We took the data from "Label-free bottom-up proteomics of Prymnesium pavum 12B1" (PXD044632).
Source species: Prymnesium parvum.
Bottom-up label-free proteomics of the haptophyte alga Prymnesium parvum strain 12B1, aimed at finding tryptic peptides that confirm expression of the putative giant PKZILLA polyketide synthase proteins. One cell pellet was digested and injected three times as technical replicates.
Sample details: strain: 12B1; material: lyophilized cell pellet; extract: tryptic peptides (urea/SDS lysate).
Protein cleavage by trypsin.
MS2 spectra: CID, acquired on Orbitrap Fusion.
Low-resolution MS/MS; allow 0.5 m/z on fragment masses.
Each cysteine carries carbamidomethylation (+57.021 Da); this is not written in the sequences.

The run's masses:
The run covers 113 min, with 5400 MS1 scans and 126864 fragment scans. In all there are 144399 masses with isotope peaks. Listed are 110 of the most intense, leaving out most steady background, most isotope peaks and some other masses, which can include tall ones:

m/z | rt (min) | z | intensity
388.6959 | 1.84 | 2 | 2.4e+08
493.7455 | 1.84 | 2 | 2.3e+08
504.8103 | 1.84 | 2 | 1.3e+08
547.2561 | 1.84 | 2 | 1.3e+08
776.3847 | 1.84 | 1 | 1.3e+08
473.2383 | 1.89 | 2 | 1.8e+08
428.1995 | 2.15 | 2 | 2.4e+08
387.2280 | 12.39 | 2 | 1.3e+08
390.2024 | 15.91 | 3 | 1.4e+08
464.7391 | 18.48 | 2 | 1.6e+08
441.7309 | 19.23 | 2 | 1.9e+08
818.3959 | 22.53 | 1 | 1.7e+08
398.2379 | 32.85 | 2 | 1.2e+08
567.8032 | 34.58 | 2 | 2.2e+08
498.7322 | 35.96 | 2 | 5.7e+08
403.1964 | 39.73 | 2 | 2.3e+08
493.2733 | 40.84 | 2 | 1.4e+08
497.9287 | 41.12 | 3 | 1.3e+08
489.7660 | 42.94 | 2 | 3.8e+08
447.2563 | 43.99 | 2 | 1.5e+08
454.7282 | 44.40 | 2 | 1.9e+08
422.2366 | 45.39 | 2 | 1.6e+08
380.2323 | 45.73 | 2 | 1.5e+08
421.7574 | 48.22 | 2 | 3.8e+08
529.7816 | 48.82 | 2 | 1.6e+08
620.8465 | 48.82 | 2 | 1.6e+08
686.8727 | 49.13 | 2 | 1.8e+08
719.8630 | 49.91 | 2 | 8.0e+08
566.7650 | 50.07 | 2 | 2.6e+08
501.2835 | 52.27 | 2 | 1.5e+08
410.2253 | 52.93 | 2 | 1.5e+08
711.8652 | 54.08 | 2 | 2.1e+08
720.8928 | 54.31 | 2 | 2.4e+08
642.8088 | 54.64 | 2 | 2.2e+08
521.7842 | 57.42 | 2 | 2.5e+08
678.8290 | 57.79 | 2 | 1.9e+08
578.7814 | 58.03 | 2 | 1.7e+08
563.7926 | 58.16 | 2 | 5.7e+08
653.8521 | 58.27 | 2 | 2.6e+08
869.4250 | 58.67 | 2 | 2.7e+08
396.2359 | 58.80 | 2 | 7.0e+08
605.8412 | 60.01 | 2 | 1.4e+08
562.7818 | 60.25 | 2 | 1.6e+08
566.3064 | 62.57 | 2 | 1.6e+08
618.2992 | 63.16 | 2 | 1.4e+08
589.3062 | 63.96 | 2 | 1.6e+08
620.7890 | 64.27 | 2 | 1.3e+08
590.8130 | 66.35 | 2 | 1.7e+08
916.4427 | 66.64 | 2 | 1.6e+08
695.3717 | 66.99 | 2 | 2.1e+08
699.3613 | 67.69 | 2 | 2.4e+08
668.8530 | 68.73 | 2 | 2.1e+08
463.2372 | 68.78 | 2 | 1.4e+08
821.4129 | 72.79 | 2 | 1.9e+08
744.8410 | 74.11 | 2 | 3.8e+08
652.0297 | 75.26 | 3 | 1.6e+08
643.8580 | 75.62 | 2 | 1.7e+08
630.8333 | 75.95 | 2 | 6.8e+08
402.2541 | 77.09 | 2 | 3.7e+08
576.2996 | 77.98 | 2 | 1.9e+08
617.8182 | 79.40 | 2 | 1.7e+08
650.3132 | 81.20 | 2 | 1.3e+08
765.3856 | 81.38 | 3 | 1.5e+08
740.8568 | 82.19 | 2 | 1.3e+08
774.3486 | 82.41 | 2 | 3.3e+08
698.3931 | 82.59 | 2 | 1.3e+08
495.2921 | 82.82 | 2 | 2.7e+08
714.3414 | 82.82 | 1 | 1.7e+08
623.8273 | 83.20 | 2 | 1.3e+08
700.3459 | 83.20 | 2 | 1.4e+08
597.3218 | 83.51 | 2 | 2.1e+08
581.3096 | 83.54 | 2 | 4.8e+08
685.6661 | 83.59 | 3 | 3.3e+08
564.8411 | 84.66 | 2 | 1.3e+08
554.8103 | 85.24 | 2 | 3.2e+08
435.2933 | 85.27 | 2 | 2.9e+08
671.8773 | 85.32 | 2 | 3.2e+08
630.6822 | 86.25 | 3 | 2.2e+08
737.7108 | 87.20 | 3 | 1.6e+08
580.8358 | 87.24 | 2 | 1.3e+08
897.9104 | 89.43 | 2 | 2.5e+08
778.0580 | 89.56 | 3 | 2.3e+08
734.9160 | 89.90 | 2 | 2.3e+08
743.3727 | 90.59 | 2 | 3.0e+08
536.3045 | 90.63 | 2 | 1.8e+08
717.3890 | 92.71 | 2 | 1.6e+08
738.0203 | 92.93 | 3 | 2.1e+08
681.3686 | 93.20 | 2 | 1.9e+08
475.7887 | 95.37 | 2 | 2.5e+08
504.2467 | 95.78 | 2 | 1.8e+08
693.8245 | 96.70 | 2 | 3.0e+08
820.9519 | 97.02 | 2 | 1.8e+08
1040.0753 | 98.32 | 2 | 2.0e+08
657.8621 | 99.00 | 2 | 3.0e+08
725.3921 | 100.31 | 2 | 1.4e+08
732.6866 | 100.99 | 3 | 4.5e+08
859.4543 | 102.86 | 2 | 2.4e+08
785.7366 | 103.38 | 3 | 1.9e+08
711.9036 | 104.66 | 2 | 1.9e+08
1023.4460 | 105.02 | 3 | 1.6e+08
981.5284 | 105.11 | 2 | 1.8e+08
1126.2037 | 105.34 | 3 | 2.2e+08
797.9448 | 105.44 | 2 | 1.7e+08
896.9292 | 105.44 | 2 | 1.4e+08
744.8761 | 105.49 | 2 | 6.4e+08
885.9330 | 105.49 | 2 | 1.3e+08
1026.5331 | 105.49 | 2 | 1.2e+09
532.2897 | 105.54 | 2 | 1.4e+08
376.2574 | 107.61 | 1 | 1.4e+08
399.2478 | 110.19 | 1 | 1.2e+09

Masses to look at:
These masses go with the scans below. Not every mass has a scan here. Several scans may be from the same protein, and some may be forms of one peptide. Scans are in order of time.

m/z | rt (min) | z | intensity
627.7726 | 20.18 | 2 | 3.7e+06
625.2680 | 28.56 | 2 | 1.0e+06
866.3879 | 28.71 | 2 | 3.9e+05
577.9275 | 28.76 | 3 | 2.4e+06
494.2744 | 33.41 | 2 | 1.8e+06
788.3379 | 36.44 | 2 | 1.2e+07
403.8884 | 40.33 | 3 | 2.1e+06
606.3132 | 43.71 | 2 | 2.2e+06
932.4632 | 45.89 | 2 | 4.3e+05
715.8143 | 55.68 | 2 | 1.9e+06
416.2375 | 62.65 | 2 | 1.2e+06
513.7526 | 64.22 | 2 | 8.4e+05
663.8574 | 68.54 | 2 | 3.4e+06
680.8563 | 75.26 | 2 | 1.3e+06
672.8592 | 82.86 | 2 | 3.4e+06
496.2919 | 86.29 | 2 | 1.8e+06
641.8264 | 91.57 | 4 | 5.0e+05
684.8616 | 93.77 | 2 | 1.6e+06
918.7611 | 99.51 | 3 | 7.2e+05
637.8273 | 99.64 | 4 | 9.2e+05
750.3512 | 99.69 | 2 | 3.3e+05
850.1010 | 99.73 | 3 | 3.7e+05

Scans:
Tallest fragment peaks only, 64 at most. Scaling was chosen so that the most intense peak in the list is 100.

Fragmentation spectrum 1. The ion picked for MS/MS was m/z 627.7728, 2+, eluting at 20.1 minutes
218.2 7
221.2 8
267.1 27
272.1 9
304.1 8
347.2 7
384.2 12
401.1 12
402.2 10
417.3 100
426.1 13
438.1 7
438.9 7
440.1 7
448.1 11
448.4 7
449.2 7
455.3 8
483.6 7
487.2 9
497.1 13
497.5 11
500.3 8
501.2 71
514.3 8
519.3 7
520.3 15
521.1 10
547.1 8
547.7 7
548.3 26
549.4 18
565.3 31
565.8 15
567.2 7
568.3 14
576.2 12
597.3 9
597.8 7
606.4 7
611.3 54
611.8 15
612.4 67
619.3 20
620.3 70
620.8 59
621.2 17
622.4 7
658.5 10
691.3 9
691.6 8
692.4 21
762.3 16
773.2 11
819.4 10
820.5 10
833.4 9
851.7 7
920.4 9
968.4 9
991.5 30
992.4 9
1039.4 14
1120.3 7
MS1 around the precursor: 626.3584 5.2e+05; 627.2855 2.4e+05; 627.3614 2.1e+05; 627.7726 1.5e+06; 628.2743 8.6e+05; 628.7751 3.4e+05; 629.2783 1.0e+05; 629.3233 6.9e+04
Peak labels: 272.1 -> b2-H2O, 347.2 -> b3, 417.3 -> b7²⁺, 483.6 -> y8²⁺, 547.7 -> y9²⁺, 597.3 -> b5, 658.5 -> y5, 833.4 -> b7, 920.4 -> b8
First choice: CEGHLHVSCR (confidence 50%); alternatively M[+15.9949]SAMQAATDNAK (confidence 10%); alternatively another sequence or form (confidence 40%)
The fragments do not clearly separate these candidates.

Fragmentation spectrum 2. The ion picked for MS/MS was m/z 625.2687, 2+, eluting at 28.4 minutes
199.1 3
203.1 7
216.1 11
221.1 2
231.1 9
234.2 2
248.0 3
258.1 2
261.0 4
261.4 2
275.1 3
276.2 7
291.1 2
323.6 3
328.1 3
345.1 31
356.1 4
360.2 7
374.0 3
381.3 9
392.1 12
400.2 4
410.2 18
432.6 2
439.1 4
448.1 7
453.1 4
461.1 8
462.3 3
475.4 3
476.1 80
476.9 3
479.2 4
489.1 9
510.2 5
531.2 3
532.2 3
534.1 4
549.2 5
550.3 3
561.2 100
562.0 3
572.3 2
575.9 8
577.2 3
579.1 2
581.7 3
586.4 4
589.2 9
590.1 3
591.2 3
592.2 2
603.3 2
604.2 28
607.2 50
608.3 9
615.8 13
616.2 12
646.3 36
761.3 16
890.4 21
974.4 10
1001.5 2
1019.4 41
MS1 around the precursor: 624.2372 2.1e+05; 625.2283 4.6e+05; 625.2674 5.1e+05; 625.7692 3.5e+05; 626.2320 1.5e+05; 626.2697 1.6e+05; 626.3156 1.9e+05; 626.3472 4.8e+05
Peak labels: 203.1 -> a2, 231.1 -> b2, 258.1 -> y2-H2O, 275.1 -> y5²⁺, 276.2 -> y2, 323.6 -> y6²⁺, 360.2 -> b3, 381.3 -> y7²⁺, 461.1 -> a4, 489.1 -> b4, 510.2 -> y9²⁺, 531.2 -> y5-H2O, 532.2 -> y5-NH3, 549.2 -> y5, 575.9 -> y10²⁺, 604.2 -> b5, 616.2 -> parent-H2O²⁺, 646.3 -> y6, 761.3 -> y7, 890.4 -> y8, 974.4 -> b9, 1019.4 -> y9
First choice: VMEEDPSGETR (confidence 99%)

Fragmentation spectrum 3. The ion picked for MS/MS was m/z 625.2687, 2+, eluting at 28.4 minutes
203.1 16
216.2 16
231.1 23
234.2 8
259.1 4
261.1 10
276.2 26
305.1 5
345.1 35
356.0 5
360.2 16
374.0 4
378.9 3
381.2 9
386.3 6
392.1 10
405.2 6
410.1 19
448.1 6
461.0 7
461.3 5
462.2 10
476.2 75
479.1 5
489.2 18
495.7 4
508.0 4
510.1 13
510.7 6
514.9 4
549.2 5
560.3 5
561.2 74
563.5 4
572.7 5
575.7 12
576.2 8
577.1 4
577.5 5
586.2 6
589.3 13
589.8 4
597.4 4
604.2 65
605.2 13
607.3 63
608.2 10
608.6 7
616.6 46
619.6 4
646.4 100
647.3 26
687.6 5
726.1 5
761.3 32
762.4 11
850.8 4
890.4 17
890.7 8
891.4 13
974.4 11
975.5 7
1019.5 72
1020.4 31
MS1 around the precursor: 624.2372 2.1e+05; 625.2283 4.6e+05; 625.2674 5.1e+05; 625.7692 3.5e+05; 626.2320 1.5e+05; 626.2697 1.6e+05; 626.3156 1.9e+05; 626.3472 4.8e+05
The same precursor as scan 2 and at about the same time. Recurring here: scan 2's y2, y5, y6, y7, y7²⁺, y8, y9 and y10²⁺.
Peak labels: 203.1 -> a2, 231.1 -> b2, 276.2 -> y2, 360.2 -> b3, 381.2 -> y7²⁺, 405.2 -> y3, 461.3 -> a4, 462.2 -> y4, 489.2 -> b4, 549.2 -> y5, 575.7 -> y10²⁺, 586.2 -> b5-H2O, 604.2 -> b5, 605.2 -> b5 isotope, 616.6 -> parent-H2O²⁺, 646.4 -> y6, 647.3 -> y6 isotope, 761.3 -> y7, 762.4 -> y7 isotope, 890.4 -> y8, 974.4 -> b9, 975.5 -> b9 isotope, 1019.5 -> y9, 1020.4 -> y9 isotope
First choice: VMEEDPSGETR (confidence 99%)

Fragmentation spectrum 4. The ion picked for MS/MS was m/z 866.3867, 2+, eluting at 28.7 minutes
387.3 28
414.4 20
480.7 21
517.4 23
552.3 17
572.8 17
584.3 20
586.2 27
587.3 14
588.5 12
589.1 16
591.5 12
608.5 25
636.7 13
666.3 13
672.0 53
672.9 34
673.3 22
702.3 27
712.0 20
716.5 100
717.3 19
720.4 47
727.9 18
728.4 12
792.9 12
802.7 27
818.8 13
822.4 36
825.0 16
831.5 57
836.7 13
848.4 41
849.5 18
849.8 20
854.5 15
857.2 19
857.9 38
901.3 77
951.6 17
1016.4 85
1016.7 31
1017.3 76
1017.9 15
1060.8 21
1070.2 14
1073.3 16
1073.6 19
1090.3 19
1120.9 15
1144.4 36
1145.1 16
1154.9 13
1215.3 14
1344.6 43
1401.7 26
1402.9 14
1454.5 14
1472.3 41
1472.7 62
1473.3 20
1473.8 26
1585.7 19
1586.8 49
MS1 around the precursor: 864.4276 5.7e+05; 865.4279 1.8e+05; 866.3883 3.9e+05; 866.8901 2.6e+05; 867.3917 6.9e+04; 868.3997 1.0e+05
Peak labels: 414.4 -> b4, 517.4 -> y5, 572.8 -> b12²⁺, 608.5 -> b13²⁺, 716.5 -> y8, 831.5 -> y9, 857.9 -> parent-H2O²⁺, 901.3 -> b9, 1016.4 -> b10, 1060.8 -> y12, 1073.6 -> b11, 1144.4 -> b12, 1344.6 -> b14, 1401.7 -> b15, 1454.5 -> b16-H2O, 1472.7 -> b16, 1585.7 -> b17
First choice: RGAEEEGGDDGAAEGAIK (confidence 99%)

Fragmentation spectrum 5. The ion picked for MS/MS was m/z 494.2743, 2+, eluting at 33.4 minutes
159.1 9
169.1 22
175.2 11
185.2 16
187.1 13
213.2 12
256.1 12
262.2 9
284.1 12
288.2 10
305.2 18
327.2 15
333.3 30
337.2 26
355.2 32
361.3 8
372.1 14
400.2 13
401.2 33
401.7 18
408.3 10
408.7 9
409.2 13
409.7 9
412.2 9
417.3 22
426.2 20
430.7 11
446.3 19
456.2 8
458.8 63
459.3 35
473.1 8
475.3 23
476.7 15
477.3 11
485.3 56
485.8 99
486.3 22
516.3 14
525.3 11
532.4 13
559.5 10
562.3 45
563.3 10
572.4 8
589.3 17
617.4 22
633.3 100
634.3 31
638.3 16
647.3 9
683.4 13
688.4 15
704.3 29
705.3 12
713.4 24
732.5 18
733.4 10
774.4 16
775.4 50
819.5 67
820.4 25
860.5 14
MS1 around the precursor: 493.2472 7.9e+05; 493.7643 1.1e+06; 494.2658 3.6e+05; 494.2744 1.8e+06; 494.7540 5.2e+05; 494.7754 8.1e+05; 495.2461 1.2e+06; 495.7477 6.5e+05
Peak labels: 169.1 -> b2, 256.1 -> b3, 288.2 -> y3-NH3, 305.2 -> y3, 327.2 -> a4, 337.2 -> b4-H2O, 355.2 -> b4, 400.2 -> y4-H2O, 401.2 -> y4-NH3 or y9-H2O²⁺, 408.3 -> b5-H2O, 426.2 -> b5, 458.8 -> y10²⁺, 475.3 -> y5, 485.8 -> parent-H2O²⁺, 562.3 -> y6, 563.3 -> y6 isotope, 633.3 -> y7, 634.3 -> y7 isotope, 683.4 -> b8, 732.5 -> y8, 733.4 -> y8 isotope, 819.5 -> y9, 820.4 -> y9 isotope
First choice: APSVASGISAK (confidence 99%)

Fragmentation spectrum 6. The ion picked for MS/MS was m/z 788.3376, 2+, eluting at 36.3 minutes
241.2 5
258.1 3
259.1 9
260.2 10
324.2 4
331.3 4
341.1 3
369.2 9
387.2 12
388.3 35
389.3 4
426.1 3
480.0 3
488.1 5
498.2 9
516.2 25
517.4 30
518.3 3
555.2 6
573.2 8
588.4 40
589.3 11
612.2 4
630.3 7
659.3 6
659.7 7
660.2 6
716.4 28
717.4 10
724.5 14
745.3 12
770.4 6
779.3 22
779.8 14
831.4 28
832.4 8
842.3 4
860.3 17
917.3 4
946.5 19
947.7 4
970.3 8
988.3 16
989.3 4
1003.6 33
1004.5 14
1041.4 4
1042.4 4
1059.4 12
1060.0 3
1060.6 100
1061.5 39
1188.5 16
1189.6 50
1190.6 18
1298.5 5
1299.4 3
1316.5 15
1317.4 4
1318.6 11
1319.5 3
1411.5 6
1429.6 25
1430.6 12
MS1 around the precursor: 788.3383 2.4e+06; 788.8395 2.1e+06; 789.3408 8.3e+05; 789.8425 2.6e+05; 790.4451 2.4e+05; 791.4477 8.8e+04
Relative to scan 4, this peptide measures about 156.10 Da lighter. Shared peaks include scan 4's y5, y8, y9 and y12. Moved by the same mass: scan 4's b4 to 258.1 (b3 here), b9 to 745.3 (b8 here), b10 to 860.3 (b9 here), b11 to 917.3 (b10 here), b12 to 988.3 (b11 here).
Peak labels: 258.1 -> b3, 260.2 -> y2, 331.3 -> y3, 369.2 -> b4-H2O, 387.2 -> b4, 388.3 -> y4, 389.3 -> y4 isotope, 488.1 -> a5, 498.2 -> b5-H2O, 516.2 -> b5, 517.4 -> y5, 518.3 -> y5 isotope, 555.2 -> b6-H2O, 573.2 -> b6, 588.4 -> y6, 589.3 -> y6 isotope, 612.2 -> b7-H2O, 630.3 -> b7, 659.3 -> y7, 716.4 -> y8, 717.4 -> y8 isotope, 724.5 -> y15²⁺, 745.3 -> b8, 779.3 -> parent-H2O²⁺, 831.4 -> y9, 832.4 -> y9 isotope, 842.3 -> b9-H2O, 860.3 -> b9, 917.3 -> b10, 946.5 -> y10, 947.7 -> y10 isotope, 970.3 -> b11-H2O, 988.3 -> b11, 989.3 -> b11 isotope, 1003.6 -> y11, 1004.5 -> y11 isotope, 1041.4 -> b12-H2O, 1059.4 -> b12, 1060.6 -> y12, 1061.5 -> y12 isotope, 1188.5 -> b13, 1189.6 -> y13, 1190.6 -> y13 isotope, 1298.5 -> b15-H2O, 1299.4 -> b15-H2O isotope, 1316.5 -> b15, 1317.4 -> b15 isotope, 1318.6 -> y14, 1319.5 -> y14 isotope, 1411.5 -> b16-H2O, 1429.6 -> b16
First choice: GAEEEGGDDGAAEGAIK (confidence 99%)

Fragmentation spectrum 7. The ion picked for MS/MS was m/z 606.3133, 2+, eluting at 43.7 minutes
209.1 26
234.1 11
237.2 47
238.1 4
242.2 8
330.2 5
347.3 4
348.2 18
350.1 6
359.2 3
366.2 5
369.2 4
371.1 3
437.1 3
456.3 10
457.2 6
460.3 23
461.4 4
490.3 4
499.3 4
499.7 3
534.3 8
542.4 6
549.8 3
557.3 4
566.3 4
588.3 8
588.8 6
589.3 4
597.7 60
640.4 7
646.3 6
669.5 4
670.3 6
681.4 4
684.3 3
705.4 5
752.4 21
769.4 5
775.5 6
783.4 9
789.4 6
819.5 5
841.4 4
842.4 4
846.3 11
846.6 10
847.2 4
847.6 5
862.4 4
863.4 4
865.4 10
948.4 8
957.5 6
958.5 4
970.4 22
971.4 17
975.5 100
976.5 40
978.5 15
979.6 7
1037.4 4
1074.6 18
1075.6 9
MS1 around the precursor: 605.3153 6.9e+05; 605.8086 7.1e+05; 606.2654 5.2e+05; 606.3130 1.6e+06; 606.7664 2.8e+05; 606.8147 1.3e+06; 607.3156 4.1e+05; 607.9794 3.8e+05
Peak labels: 209.1 -> a2, 234.1 -> y2, 237.2 -> b2, 330.2 -> y3-NH3, 347.3 -> y3, 348.2 -> b3-H2O, 366.2 -> b3, 460.3 -> y4, 461.4 -> y4 isotope, 557.3 -> y5-H2O, 566.3 -> b5, 597.7 -> parent-H2O²⁺, 646.3 -> y6, 752.4 -> b7, 775.5 -> y7, 846.3 -> y8, 865.4 -> b8, 957.5 -> y9-H2O, 975.5 -> y9, 976.5 -> y9 isotope, 978.5 -> b9, 979.6 -> b9 isotope, 1074.6 -> y10, 1075.6 -> y10 isotope
First choice: HVEAEADLLSK (confidence 99%)

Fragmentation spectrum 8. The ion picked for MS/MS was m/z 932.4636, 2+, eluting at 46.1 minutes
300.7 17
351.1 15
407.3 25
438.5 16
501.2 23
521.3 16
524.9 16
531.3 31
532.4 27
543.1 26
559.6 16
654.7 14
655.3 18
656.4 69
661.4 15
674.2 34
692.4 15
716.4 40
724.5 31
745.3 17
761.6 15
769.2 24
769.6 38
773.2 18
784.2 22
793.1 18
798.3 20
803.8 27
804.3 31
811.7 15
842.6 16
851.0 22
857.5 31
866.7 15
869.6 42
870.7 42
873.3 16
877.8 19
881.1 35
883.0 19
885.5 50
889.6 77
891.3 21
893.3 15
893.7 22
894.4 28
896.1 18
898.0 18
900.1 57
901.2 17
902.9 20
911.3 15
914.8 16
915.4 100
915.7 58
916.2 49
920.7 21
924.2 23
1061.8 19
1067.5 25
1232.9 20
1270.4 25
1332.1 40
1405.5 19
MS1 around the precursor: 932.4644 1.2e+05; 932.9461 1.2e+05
Peak labels: none
First choice: no peptide assigned

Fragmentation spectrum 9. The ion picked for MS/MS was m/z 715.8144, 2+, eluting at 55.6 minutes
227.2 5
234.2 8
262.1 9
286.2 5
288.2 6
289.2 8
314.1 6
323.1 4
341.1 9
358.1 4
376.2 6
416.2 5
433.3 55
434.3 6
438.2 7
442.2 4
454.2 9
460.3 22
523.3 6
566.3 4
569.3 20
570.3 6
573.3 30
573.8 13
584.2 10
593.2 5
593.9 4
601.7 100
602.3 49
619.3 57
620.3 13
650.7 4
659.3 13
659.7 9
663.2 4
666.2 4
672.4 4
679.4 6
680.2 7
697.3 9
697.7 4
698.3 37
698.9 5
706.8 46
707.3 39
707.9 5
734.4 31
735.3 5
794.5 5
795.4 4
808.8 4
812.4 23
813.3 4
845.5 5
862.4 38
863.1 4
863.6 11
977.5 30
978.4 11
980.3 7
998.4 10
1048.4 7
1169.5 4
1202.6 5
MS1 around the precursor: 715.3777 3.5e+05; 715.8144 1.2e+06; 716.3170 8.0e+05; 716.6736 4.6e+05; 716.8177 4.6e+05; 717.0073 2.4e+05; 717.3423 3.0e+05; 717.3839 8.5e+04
Peak labels: 262.1 -> y2, 286.2 -> b3, 376.2 -> y3, 416.2 -> y4-NH3, 433.3 -> y4, 434.3 -> y4 isotope, 454.2 -> b5, 569.3 -> b6, 570.3 -> b6 isotope, 573.3 -> y10²⁺, 601.7 -> y11²⁺, 619.3 -> y5, 620.3 -> y5 isotope, 659.3 -> y12²⁺, 679.4 -> b7-H2O, 697.3 -> b7, 706.8 -> parent-H2O²⁺, 734.4 -> y6, 735.3 -> y6 isotope, 794.5 -> b8-H2O, 812.4 -> b8, 813.3 -> b8 isotope, 862.4 -> y7, 977.5 -> y8, 978.4 -> y8 isotope, 998.4 -> b9, 1048.4 -> y9, 1169.5 -> b11, 1202.6 -> y11
First choice: IDGPADQDWGNSR (confidence 99%)

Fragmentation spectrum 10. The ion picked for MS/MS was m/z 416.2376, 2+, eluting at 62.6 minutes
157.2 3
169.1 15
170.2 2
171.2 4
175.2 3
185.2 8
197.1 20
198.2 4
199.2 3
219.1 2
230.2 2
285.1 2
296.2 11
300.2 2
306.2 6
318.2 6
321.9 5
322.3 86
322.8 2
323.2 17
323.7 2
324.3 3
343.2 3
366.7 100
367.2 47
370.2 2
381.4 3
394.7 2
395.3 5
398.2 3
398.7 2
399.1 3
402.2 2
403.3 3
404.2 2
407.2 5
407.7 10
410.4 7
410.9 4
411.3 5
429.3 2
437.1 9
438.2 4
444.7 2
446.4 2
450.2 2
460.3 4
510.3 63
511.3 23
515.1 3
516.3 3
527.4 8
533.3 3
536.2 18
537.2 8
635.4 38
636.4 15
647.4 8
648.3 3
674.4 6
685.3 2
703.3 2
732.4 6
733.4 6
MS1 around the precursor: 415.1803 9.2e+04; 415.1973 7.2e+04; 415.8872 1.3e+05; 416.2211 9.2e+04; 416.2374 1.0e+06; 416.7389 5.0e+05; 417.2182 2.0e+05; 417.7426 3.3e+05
Peak labels: 157.2 -> y1-H2O, 169.1 -> a2, 175.2 -> y1, 197.1 -> b2, 296.2 -> b3, 318.2 -> y5²⁺, 322.3 -> y2, 366.7 -> y6²⁺, 395.3 -> b4, 437.1 -> y3, 438.2 -> y3 isotope, 510.3 -> b5, 511.3 -> b5 isotope, 536.2 -> y4, 537.2 -> y4 isotope, 635.4 -> y5, 636.4 -> y5 isotope, 732.4 -> y6
First choice: VPVVDFR (confidence 99%)

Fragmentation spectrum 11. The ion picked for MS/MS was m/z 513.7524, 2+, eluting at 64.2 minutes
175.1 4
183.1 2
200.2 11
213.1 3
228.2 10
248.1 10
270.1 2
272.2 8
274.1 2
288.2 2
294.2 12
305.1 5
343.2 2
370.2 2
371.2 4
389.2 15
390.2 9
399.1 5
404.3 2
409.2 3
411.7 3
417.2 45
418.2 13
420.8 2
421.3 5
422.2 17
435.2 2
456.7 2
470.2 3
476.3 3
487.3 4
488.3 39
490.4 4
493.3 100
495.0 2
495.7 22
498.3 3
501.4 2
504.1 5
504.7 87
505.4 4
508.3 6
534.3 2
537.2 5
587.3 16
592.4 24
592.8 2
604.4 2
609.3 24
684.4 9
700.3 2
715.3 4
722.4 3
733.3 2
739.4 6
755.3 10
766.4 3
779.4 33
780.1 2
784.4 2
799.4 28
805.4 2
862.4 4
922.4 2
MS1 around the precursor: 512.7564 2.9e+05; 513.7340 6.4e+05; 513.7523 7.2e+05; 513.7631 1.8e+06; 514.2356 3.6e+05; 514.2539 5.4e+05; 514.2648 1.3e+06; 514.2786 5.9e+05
Peak labels: 175.1 -> y1, 248.1 -> b2, 305.1 -> b3, 421.3 -> y3, 490.4 -> y4-H2O, 504.7 -> parent-H2O²⁺, 508.3 -> y4, 592.4 -> y5-NH3, 609.3 -> y5, 722.4 -> y6, 779.4 -> y7, 922.4 -> y8-NH3
First choice: SCGITSFVR (confidence 99%)

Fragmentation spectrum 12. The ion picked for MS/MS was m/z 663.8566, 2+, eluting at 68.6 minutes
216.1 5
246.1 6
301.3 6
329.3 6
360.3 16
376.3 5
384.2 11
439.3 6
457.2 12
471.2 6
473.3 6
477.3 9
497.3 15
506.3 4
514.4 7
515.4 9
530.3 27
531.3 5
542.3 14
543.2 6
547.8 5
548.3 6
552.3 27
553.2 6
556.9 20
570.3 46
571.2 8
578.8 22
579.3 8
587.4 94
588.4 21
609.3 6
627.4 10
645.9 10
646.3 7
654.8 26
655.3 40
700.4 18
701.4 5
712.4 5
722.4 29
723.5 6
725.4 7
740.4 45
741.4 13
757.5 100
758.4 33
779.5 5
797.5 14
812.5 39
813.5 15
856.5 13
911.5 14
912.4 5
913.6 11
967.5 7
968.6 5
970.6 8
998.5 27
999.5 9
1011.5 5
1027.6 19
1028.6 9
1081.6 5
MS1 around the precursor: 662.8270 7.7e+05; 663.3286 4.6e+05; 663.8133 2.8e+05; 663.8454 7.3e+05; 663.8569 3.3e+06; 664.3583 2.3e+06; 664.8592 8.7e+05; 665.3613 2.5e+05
Peak labels: 246.1 -> y2, 329.3 -> a4, 360.3 -> y3, 457.2 -> y10²⁺, 471.2 -> b6, 473.3 -> y4, 514.4 -> y12²⁺, 530.3 -> y5, 531.3 -> y5 isotope, 542.3 -> a7, 552.3 -> b7-H2O, 553.2 -> b7-H2O isotope, 570.3 -> b7, 571.2 -> b7 isotope, 578.8 -> y13²⁺, 587.4 -> y6, 588.4 -> y6 isotope, 609.3 -> b8-H2O, 627.4 -> b8, 655.3 -> parent-H2O²⁺, 700.4 -> y7, 701.4 -> y7 isotope, 712.4 -> a9, 722.4 -> b9-H2O, 723.5 -> b9-H2O isotope, 740.4 -> b9, 741.4 -> b9 isotope, 757.5 -> y8, 758.4 -> y8 isotope, 779.5 -> b10-H2O, 797.5 -> b10, 856.5 -> y9, 913.6 -> y10, 967.5 -> b12, 968.6 -> b12 isotope, 970.6 -> y11, 1027.6 -> y12, 1028.6 -> y12 isotope, 1081.6 -> b13
First choice: GIEGGGVGIGGLNAR (confidence 99%)

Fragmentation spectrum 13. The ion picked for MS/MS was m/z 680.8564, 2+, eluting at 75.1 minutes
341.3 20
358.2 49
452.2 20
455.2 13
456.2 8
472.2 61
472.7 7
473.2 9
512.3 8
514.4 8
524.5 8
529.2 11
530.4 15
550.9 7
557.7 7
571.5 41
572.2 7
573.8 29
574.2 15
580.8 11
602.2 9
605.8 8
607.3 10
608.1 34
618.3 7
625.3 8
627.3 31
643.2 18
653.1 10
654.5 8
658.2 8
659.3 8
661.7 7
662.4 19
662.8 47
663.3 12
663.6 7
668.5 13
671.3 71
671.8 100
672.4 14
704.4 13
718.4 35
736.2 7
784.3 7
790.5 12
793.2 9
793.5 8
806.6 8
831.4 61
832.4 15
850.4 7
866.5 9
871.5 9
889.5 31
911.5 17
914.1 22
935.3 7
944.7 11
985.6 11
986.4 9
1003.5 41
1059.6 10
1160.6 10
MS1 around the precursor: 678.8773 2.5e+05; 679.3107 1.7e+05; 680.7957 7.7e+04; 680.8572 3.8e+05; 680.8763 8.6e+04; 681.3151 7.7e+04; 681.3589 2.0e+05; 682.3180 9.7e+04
Peak labels: 358.2 -> y3, 455.2 -> y4-NH3, 472.2 -> y4, 472.7 -> y8²⁺, 512.3 -> b5-H2O, 530.4 -> b5 or y9²⁺, 571.5 -> y5, 580.8 -> y10²⁺, 625.3 -> b6-H2O, 643.2 -> b6, 671.8 -> parent-H2O²⁺, 718.4 -> y6, 790.5 -> b7, 831.4 -> y7, 832.4 -> y7 isotope, 871.5 -> b8-H2O, 889.5 -> b8, 1003.5 -> b9, 1059.6 -> y9, 1160.6 -> y10
First choice: LSTDLLM[+15.9949]VNPNK (confidence 99%)

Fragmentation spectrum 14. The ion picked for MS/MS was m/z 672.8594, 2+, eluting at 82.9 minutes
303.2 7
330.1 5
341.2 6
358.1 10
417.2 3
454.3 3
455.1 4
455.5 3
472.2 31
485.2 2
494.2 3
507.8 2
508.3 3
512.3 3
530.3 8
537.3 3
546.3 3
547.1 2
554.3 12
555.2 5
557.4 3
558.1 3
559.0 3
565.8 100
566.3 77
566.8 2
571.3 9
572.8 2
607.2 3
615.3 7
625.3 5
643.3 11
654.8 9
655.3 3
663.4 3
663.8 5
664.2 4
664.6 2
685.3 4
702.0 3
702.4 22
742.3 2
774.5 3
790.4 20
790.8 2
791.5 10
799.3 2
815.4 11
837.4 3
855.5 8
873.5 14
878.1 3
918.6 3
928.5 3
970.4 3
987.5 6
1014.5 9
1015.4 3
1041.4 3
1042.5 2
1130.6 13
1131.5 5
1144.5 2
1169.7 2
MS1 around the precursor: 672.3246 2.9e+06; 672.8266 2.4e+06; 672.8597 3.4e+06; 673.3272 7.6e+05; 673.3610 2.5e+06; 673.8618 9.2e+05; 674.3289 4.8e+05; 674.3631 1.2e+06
Compared with scan 13, the neutral mass is about 15.99 Da lighter. Shared peaks include scan 13's b6, y3, y4 and y5. Moved by the same mass: scan 13's b7 to 774.5, b8 to 873.5, b9 to 987.5, y6 to 702.4, y7 to 815.4.
Peak labels: 341.2 -> y3-NH3, 358.1 -> y3, 417.2 -> b4, 454.3 -> y4-H2O, 472.2 -> y4, 512.3 -> b5-H2O, 530.3 -> b5, 554.3 -> y5-NH3, 555.2 -> y5-NH3 isotope, 571.3 -> y5, 572.8 -> y10²⁺, 625.3 -> b6-H2O, 643.3 -> b6, 685.3 -> y6-NH3, 702.4 -> y6, 774.5 -> b7, 815.4 -> y7, 855.5 -> b8-H2O, 873.5 -> b8, 928.5 -> y8, 970.4 -> b9-NH3, 987.5 -> b9
First choice: LSTDLLMVNPNK (confidence 99%)

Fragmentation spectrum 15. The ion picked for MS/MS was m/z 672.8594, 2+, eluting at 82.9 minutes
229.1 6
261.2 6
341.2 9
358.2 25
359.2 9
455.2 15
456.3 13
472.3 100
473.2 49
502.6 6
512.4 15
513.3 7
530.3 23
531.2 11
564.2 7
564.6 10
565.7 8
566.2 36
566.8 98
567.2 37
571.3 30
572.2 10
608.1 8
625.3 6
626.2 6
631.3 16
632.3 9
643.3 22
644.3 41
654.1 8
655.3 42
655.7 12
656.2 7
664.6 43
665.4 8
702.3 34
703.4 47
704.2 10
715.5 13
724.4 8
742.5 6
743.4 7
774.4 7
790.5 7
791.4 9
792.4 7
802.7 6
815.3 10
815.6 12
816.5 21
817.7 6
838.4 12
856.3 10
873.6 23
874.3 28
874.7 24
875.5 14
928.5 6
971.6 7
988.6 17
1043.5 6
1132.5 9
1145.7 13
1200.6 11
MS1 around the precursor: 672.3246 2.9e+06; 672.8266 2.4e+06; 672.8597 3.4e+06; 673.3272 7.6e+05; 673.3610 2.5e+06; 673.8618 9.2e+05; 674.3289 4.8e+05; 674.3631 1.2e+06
The same precursor as scan 14 and at about the same time. Shared peaks include that scan's b6, b7, b8, y3, y4, y5, y6 and y8.
Peak labels: 261.2 -> y2, 341.2 -> y3-NH3, 358.2 -> y3, 359.2 -> y3 isotope, 455.2 -> y4-NH3, 472.3 -> y4, 512.4 -> b5-H2O, 513.3 -> b5-H2O isotope, 530.3 -> b5, 531.2 -> b5 isotope, 571.3 -> y5, 572.2 -> y5 isotope, 625.3 -> b6-H2O, 643.3 -> b6, 702.3 -> y6, 774.4 -> b7, 873.6 -> b8, 928.5 -> y8, 1043.5 -> y9
First choice: LSTDLLMVNPNK (confidence 99%)

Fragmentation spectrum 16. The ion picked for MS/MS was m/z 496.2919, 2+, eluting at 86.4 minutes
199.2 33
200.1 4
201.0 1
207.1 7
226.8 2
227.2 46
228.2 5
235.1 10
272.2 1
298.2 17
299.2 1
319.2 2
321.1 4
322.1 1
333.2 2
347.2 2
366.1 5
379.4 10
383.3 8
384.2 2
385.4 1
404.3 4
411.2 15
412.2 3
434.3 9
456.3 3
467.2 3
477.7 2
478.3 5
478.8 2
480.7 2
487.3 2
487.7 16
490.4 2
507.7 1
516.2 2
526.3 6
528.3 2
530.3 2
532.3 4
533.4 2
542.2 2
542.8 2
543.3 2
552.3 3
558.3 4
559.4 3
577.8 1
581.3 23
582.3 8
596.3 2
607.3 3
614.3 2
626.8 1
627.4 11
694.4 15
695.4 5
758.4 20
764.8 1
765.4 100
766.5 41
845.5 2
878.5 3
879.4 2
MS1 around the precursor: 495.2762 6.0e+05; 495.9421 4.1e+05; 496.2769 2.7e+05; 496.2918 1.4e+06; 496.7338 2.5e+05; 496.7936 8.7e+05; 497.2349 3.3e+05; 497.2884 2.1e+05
Peak labels: 199.2 -> a2, 227.2 -> b2, 298.2 -> b3, 347.2 -> y3, 411.2 -> b4, 412.2 -> b4 isotope, 434.3 -> y4, 558.3 -> b5, 581.3 -> y5, 582.3 -> y5 isotope, 627.4 -> b6-H2O, 694.4 -> y6, 695.4 -> y6 isotope, 765.4 -> y7, 766.5 -> y7 isotope, 845.5 -> b8, 878.5 -> y8, 879.4 -> y8 isotope
First choice: LLALFSAEK (confidence 99%)

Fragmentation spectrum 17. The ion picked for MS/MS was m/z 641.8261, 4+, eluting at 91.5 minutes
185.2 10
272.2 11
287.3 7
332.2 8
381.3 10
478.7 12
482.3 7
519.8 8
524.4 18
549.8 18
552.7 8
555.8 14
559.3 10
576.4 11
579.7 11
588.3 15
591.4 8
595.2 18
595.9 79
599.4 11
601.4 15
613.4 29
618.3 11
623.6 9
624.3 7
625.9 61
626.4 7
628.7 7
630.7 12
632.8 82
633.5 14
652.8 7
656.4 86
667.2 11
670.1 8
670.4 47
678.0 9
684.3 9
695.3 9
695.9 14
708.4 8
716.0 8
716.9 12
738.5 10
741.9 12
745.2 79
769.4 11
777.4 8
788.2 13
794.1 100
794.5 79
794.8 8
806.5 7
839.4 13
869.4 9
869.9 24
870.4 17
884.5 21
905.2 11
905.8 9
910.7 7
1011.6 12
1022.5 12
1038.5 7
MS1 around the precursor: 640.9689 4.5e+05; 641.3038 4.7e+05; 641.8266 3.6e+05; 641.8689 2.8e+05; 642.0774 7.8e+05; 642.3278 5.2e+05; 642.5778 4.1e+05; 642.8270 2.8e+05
Peak labels: 185.2 -> b2, 332.2 -> b3, 524.4 -> y9²⁺, 588.3 -> y11²⁺, 601.4 -> y5, 630.7 -> b12²⁺, 652.8 -> y12²⁺, 678.0 -> y19³⁺, 695.3 -> b13²⁺, 716.9 -> y13²⁺, 738.5 -> y6, 745.2 -> y21³⁺, 794.1 -> y22³⁺, 870.4 -> y16²⁺
First choice: ALFSDM[+15.9949]GSHGLQEGAPLVHPLFPK (confidence 99%)

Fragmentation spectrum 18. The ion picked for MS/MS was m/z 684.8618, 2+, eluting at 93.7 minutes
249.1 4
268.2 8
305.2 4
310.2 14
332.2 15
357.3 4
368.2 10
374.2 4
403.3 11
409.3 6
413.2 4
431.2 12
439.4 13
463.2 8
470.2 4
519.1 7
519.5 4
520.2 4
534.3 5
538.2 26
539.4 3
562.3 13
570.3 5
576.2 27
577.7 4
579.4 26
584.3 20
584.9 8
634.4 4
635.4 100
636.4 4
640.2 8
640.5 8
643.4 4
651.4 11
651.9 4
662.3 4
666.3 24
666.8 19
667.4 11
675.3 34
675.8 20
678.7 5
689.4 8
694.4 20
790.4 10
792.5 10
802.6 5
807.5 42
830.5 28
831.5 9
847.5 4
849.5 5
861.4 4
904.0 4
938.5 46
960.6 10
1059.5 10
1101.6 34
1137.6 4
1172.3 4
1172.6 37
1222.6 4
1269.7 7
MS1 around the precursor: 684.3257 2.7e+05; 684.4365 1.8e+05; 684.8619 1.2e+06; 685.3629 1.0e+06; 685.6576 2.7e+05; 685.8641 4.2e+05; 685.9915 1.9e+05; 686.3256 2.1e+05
Peak labels: 268.2 -> b3, 310.2 -> y2, 403.3 -> a4, 409.3 -> y3, 413.2 -> b4-H2O, 431.2 -> b4, 534.3 -> a5, 562.3 -> b5, 579.4 -> y5, 635.4 -> y11²⁺, 675.3 -> b6, 675.8 -> parent-H2O²⁺, 694.4 -> y6, 790.4 -> b7, 807.5 -> y7, 847.5 -> b8, 938.5 -> y8, 960.6 -> b9, 1059.5 -> b10, 1101.6 -> y9, 1172.6 -> y10, 1222.6 -> b11, 1269.7 -> y11
First choice: VPAYMIDGLVYK (confidence 99%)

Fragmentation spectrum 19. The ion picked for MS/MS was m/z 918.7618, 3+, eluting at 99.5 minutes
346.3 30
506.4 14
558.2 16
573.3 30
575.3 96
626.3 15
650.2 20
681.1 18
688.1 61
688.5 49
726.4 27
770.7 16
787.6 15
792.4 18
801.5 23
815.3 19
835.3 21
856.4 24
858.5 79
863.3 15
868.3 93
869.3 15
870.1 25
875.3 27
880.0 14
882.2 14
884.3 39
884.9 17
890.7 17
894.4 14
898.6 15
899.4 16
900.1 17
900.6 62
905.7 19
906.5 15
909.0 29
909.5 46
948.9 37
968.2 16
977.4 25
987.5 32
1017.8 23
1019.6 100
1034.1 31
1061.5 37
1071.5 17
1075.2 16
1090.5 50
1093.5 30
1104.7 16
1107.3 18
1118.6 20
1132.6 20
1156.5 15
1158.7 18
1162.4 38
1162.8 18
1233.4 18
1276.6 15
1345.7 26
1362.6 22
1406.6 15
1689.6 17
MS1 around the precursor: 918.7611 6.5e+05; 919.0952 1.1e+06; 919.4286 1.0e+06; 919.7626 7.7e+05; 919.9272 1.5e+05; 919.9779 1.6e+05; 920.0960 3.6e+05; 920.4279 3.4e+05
Peak labels: 346.3 -> y3, 558.2 -> y5-NH3, 575.3 -> y5, 688.5 -> y6, 801.5 -> y7, 858.5 -> y8, 868.3 -> y15²⁺, 884.3 -> b16²⁺, 900.6 -> b9-H2O, 948.9 -> b17²⁺, 977.4 -> b18²⁺, 987.5 -> y9, 1019.6 -> b10, 1034.1 -> b19²⁺, 1090.5 -> b20²⁺, 1118.6 -> y10, 1276.6 -> b12
First choice: VAMVHPIAVTPCNMDMEGLINDGNR (confidence 90%)

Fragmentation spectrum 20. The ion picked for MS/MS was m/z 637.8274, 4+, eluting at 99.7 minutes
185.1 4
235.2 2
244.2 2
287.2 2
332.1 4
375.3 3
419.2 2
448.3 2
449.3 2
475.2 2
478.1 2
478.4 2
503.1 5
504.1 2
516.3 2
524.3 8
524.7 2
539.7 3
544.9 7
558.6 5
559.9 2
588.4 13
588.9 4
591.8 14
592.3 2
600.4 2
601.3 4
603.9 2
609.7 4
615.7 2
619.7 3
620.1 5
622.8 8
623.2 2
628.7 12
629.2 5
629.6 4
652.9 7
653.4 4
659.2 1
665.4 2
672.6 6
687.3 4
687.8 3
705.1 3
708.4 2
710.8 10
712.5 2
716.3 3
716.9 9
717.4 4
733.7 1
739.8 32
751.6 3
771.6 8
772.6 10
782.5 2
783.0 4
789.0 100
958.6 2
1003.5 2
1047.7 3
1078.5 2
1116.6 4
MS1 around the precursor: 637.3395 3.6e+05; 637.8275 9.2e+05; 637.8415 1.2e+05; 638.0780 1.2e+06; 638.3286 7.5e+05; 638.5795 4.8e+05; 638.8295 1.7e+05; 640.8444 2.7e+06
Against scan 17, this peptide measures about 15.99 Da lighter. Recurring here: that scan's b2, b3, y5, y11²⁺, y12²⁺ and y13²⁺. Moved by the same mass, divided by the ion's charge: that scan's b12²⁺ to 622.8, b13²⁺ to 687.3, y21³⁺ to 739.8, y22³⁺ to 789.0.
Peak labels: 185.1 -> b2, 244.2 -> y2, 332.1 -> b3, 588.4 -> y11²⁺, 601.3 -> y5, 622.8 -> b12²⁺, 628.7 -> y18³⁺, 652.9 -> y12²⁺, 687.3 -> b13²⁺, 710.8 -> y20³⁺, 716.9 -> y13²⁺, 739.8 -> y21³⁺, 751.6 -> b15²⁺, 789.0 -> y22³⁺, 1047.7 -> y9, 1116.6 -> b11
First choice: ALFSDMGSHGLQEGAPLVHPLFPK (confidence 99%)

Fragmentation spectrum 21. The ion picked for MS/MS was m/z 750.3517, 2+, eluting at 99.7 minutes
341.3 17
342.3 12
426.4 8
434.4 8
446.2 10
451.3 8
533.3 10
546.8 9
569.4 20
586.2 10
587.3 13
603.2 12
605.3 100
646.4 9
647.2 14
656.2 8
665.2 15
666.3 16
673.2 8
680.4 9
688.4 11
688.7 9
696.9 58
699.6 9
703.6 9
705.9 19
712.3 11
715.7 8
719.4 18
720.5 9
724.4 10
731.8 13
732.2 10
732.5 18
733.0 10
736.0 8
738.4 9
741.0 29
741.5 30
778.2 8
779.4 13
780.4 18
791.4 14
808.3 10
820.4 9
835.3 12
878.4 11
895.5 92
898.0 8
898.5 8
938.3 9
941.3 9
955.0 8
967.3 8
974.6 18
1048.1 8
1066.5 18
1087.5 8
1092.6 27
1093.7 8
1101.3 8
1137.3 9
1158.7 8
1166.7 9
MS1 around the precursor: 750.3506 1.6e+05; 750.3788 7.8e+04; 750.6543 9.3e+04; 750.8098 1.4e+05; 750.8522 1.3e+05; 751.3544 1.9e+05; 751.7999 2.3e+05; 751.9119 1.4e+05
Peak labels: 434.4 -> y5, 533.3 -> y6, 587.3 -> b6-H2O, 605.3 -> b6, 680.4 -> y7, 741.5 -> parent-H2O²⁺, 791.4 -> y8-NH3, 808.3 -> y8, 820.4 -> b8, 878.4 -> y9-NH3, 895.5 -> y9, 967.3 -> b9, 1066.5 -> b10, 1137.3 -> b11
First choice: SAEM[+15.9949]GISQFVASSVA (confidence 90%)

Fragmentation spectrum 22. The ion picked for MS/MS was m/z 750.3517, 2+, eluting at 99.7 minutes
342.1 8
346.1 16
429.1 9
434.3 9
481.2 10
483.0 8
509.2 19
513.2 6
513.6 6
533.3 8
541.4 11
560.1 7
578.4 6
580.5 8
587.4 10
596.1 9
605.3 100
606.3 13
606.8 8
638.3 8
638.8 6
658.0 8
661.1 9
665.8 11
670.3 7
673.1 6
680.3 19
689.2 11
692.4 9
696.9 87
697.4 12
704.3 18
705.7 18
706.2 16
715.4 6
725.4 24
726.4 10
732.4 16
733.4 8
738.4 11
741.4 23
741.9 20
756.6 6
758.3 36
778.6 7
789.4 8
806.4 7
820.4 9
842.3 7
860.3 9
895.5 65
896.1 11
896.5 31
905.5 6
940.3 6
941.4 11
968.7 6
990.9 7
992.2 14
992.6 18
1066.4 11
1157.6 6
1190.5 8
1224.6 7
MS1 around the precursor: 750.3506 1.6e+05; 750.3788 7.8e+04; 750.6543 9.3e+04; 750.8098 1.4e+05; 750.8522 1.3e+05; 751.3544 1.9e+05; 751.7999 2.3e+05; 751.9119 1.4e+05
Same precursor as scan 21 and at about the same time. Recurring here: scan 21's b6, b8, b10, y5, y6, y7 and y9.
Peak labels: 434.3 -> y5, 533.3 -> y6, 587.4 -> b6-H2O, 605.3 -> b6, 606.3 -> b6 isotope, 680.3 -> y7, 692.4 -> b7, 741.4 -> parent-H2O²⁺, 820.4 -> b8, 895.5 -> y9, 1066.4 -> b10, 1224.6 -> b12
First choice: SAEM[+15.9949]GISQFVASSVA (confidence 90%)

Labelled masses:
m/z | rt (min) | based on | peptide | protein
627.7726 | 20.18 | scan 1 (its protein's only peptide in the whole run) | CEGHLHVSCR (only a guess) | SAM-dependent MTase RsmB/NOP-type domain-containing protein (A0AB34IV83), if the peptide is right (rests on one peptide)
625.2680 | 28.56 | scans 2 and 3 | VMEEDPSGETR | Coatomer subunit gamma (A0AB34IQC3)
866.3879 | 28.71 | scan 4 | RGAEEEGGDDGAAEGAIK | Nucleosome assembly protein (A0AB34IVX3)
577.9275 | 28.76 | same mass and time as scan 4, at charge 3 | RGAEEEGGDDGAAEGAIK | Nucleosome assembly protein (A0AB34IVX3)
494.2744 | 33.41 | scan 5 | APSVASGISAK | Uncharacterized protein (A0AB34K264)
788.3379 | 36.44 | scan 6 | GAEEEGGDDGAAEGAIK | Nucleosome assembly protein (A0AB34IVX3)
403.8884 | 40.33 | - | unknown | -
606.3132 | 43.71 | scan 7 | HVEAEADLLSK | Coatomer subunit gamma (A0AB34IQC3)
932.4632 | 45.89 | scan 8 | unknown | -
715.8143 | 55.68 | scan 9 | IDGPADQDWGNSR | Phytanoyl-CoA dioxygenase (A0AB34JEU7)
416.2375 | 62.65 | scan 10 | VPVVDFR | Coatomer subunit gamma (A0AB34IQC3)
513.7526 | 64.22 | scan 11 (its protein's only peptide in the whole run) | SCGITSFVR | Ferrochelatase (A0AB34K4Z1) (rests on one peptide)
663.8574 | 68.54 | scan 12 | GIEGGGVGIGGLNAR | Coatomer subunit gamma (A0AB34IQC3)
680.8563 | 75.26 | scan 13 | LSTDLLM[+15.9949]VNPNK | Phytanoyl-CoA dioxygenase (A0AB34JEU7)
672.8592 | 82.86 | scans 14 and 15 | LSTDLLMVNPNK | Phytanoyl-CoA dioxygenase (A0AB34JEU7)
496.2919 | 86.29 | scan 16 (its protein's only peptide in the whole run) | LLALFSAEK | Selenoprotein W (A0AB34JUG9) (rests on one peptide)
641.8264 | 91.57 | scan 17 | ALFSDM[+15.9949]GSHGLQEGAPLVHPLFPK | Phytanoyl-CoA dioxygenase (A0AB34JEU7)
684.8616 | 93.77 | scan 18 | VPAYMIDGLVYK | Uncharacterized protein (A0AB34K264)
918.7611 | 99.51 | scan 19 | VAMVHPIAVTPCNMDMEGLINDGNR | Coatomer subunit gamma (A0AB34IQC3)
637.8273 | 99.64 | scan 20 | ALFSDMGSHGLQEGAPLVHPLFPK | Phytanoyl-CoA dioxygenase (A0AB34JEU7)
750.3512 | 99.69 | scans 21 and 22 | SAEM[+15.9949]GISQFVASSVA | Coatomer subunit gamma (A0AB34IQC3)
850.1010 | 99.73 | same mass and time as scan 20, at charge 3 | ALFSDMGSHGLQEGAPLVHPLFPK | Phytanoyl-CoA dioxygenase (A0AB34JEU7)

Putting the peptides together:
- Scans 2, 3, 7, 10, 12, 19, 21 and 22: 6 peptides of Coatomer subunit gamma (AB1Y20_008390, A0AB34IQC3). These scans cover residues 267-277, 344-368, 567-581, 653-663, 811-817 and 905-919 of its 919 residues.
- Scans 4 and 6: 2 peptides of Nucleosome assembly protein (AB1Y20_007743, A0AB34IVX3). These scans cover residues 9-26 of its 97 residues.
- Scans 5 and 18: 2 peptides of Uncharacterized protein (AB1Y20_015871, A0AB34K264). These scans cover residues 90-100 and 227-238 of its 335 residues.
- Scans 9, 13, 14, 15, 17 and 20: 3 peptides of Phytanoyl-CoA dioxygenase (AB1Y20_022965, A0AB34JEU7). These scans cover residues 162-173, 272-284 and 305-328 of its 383 residues.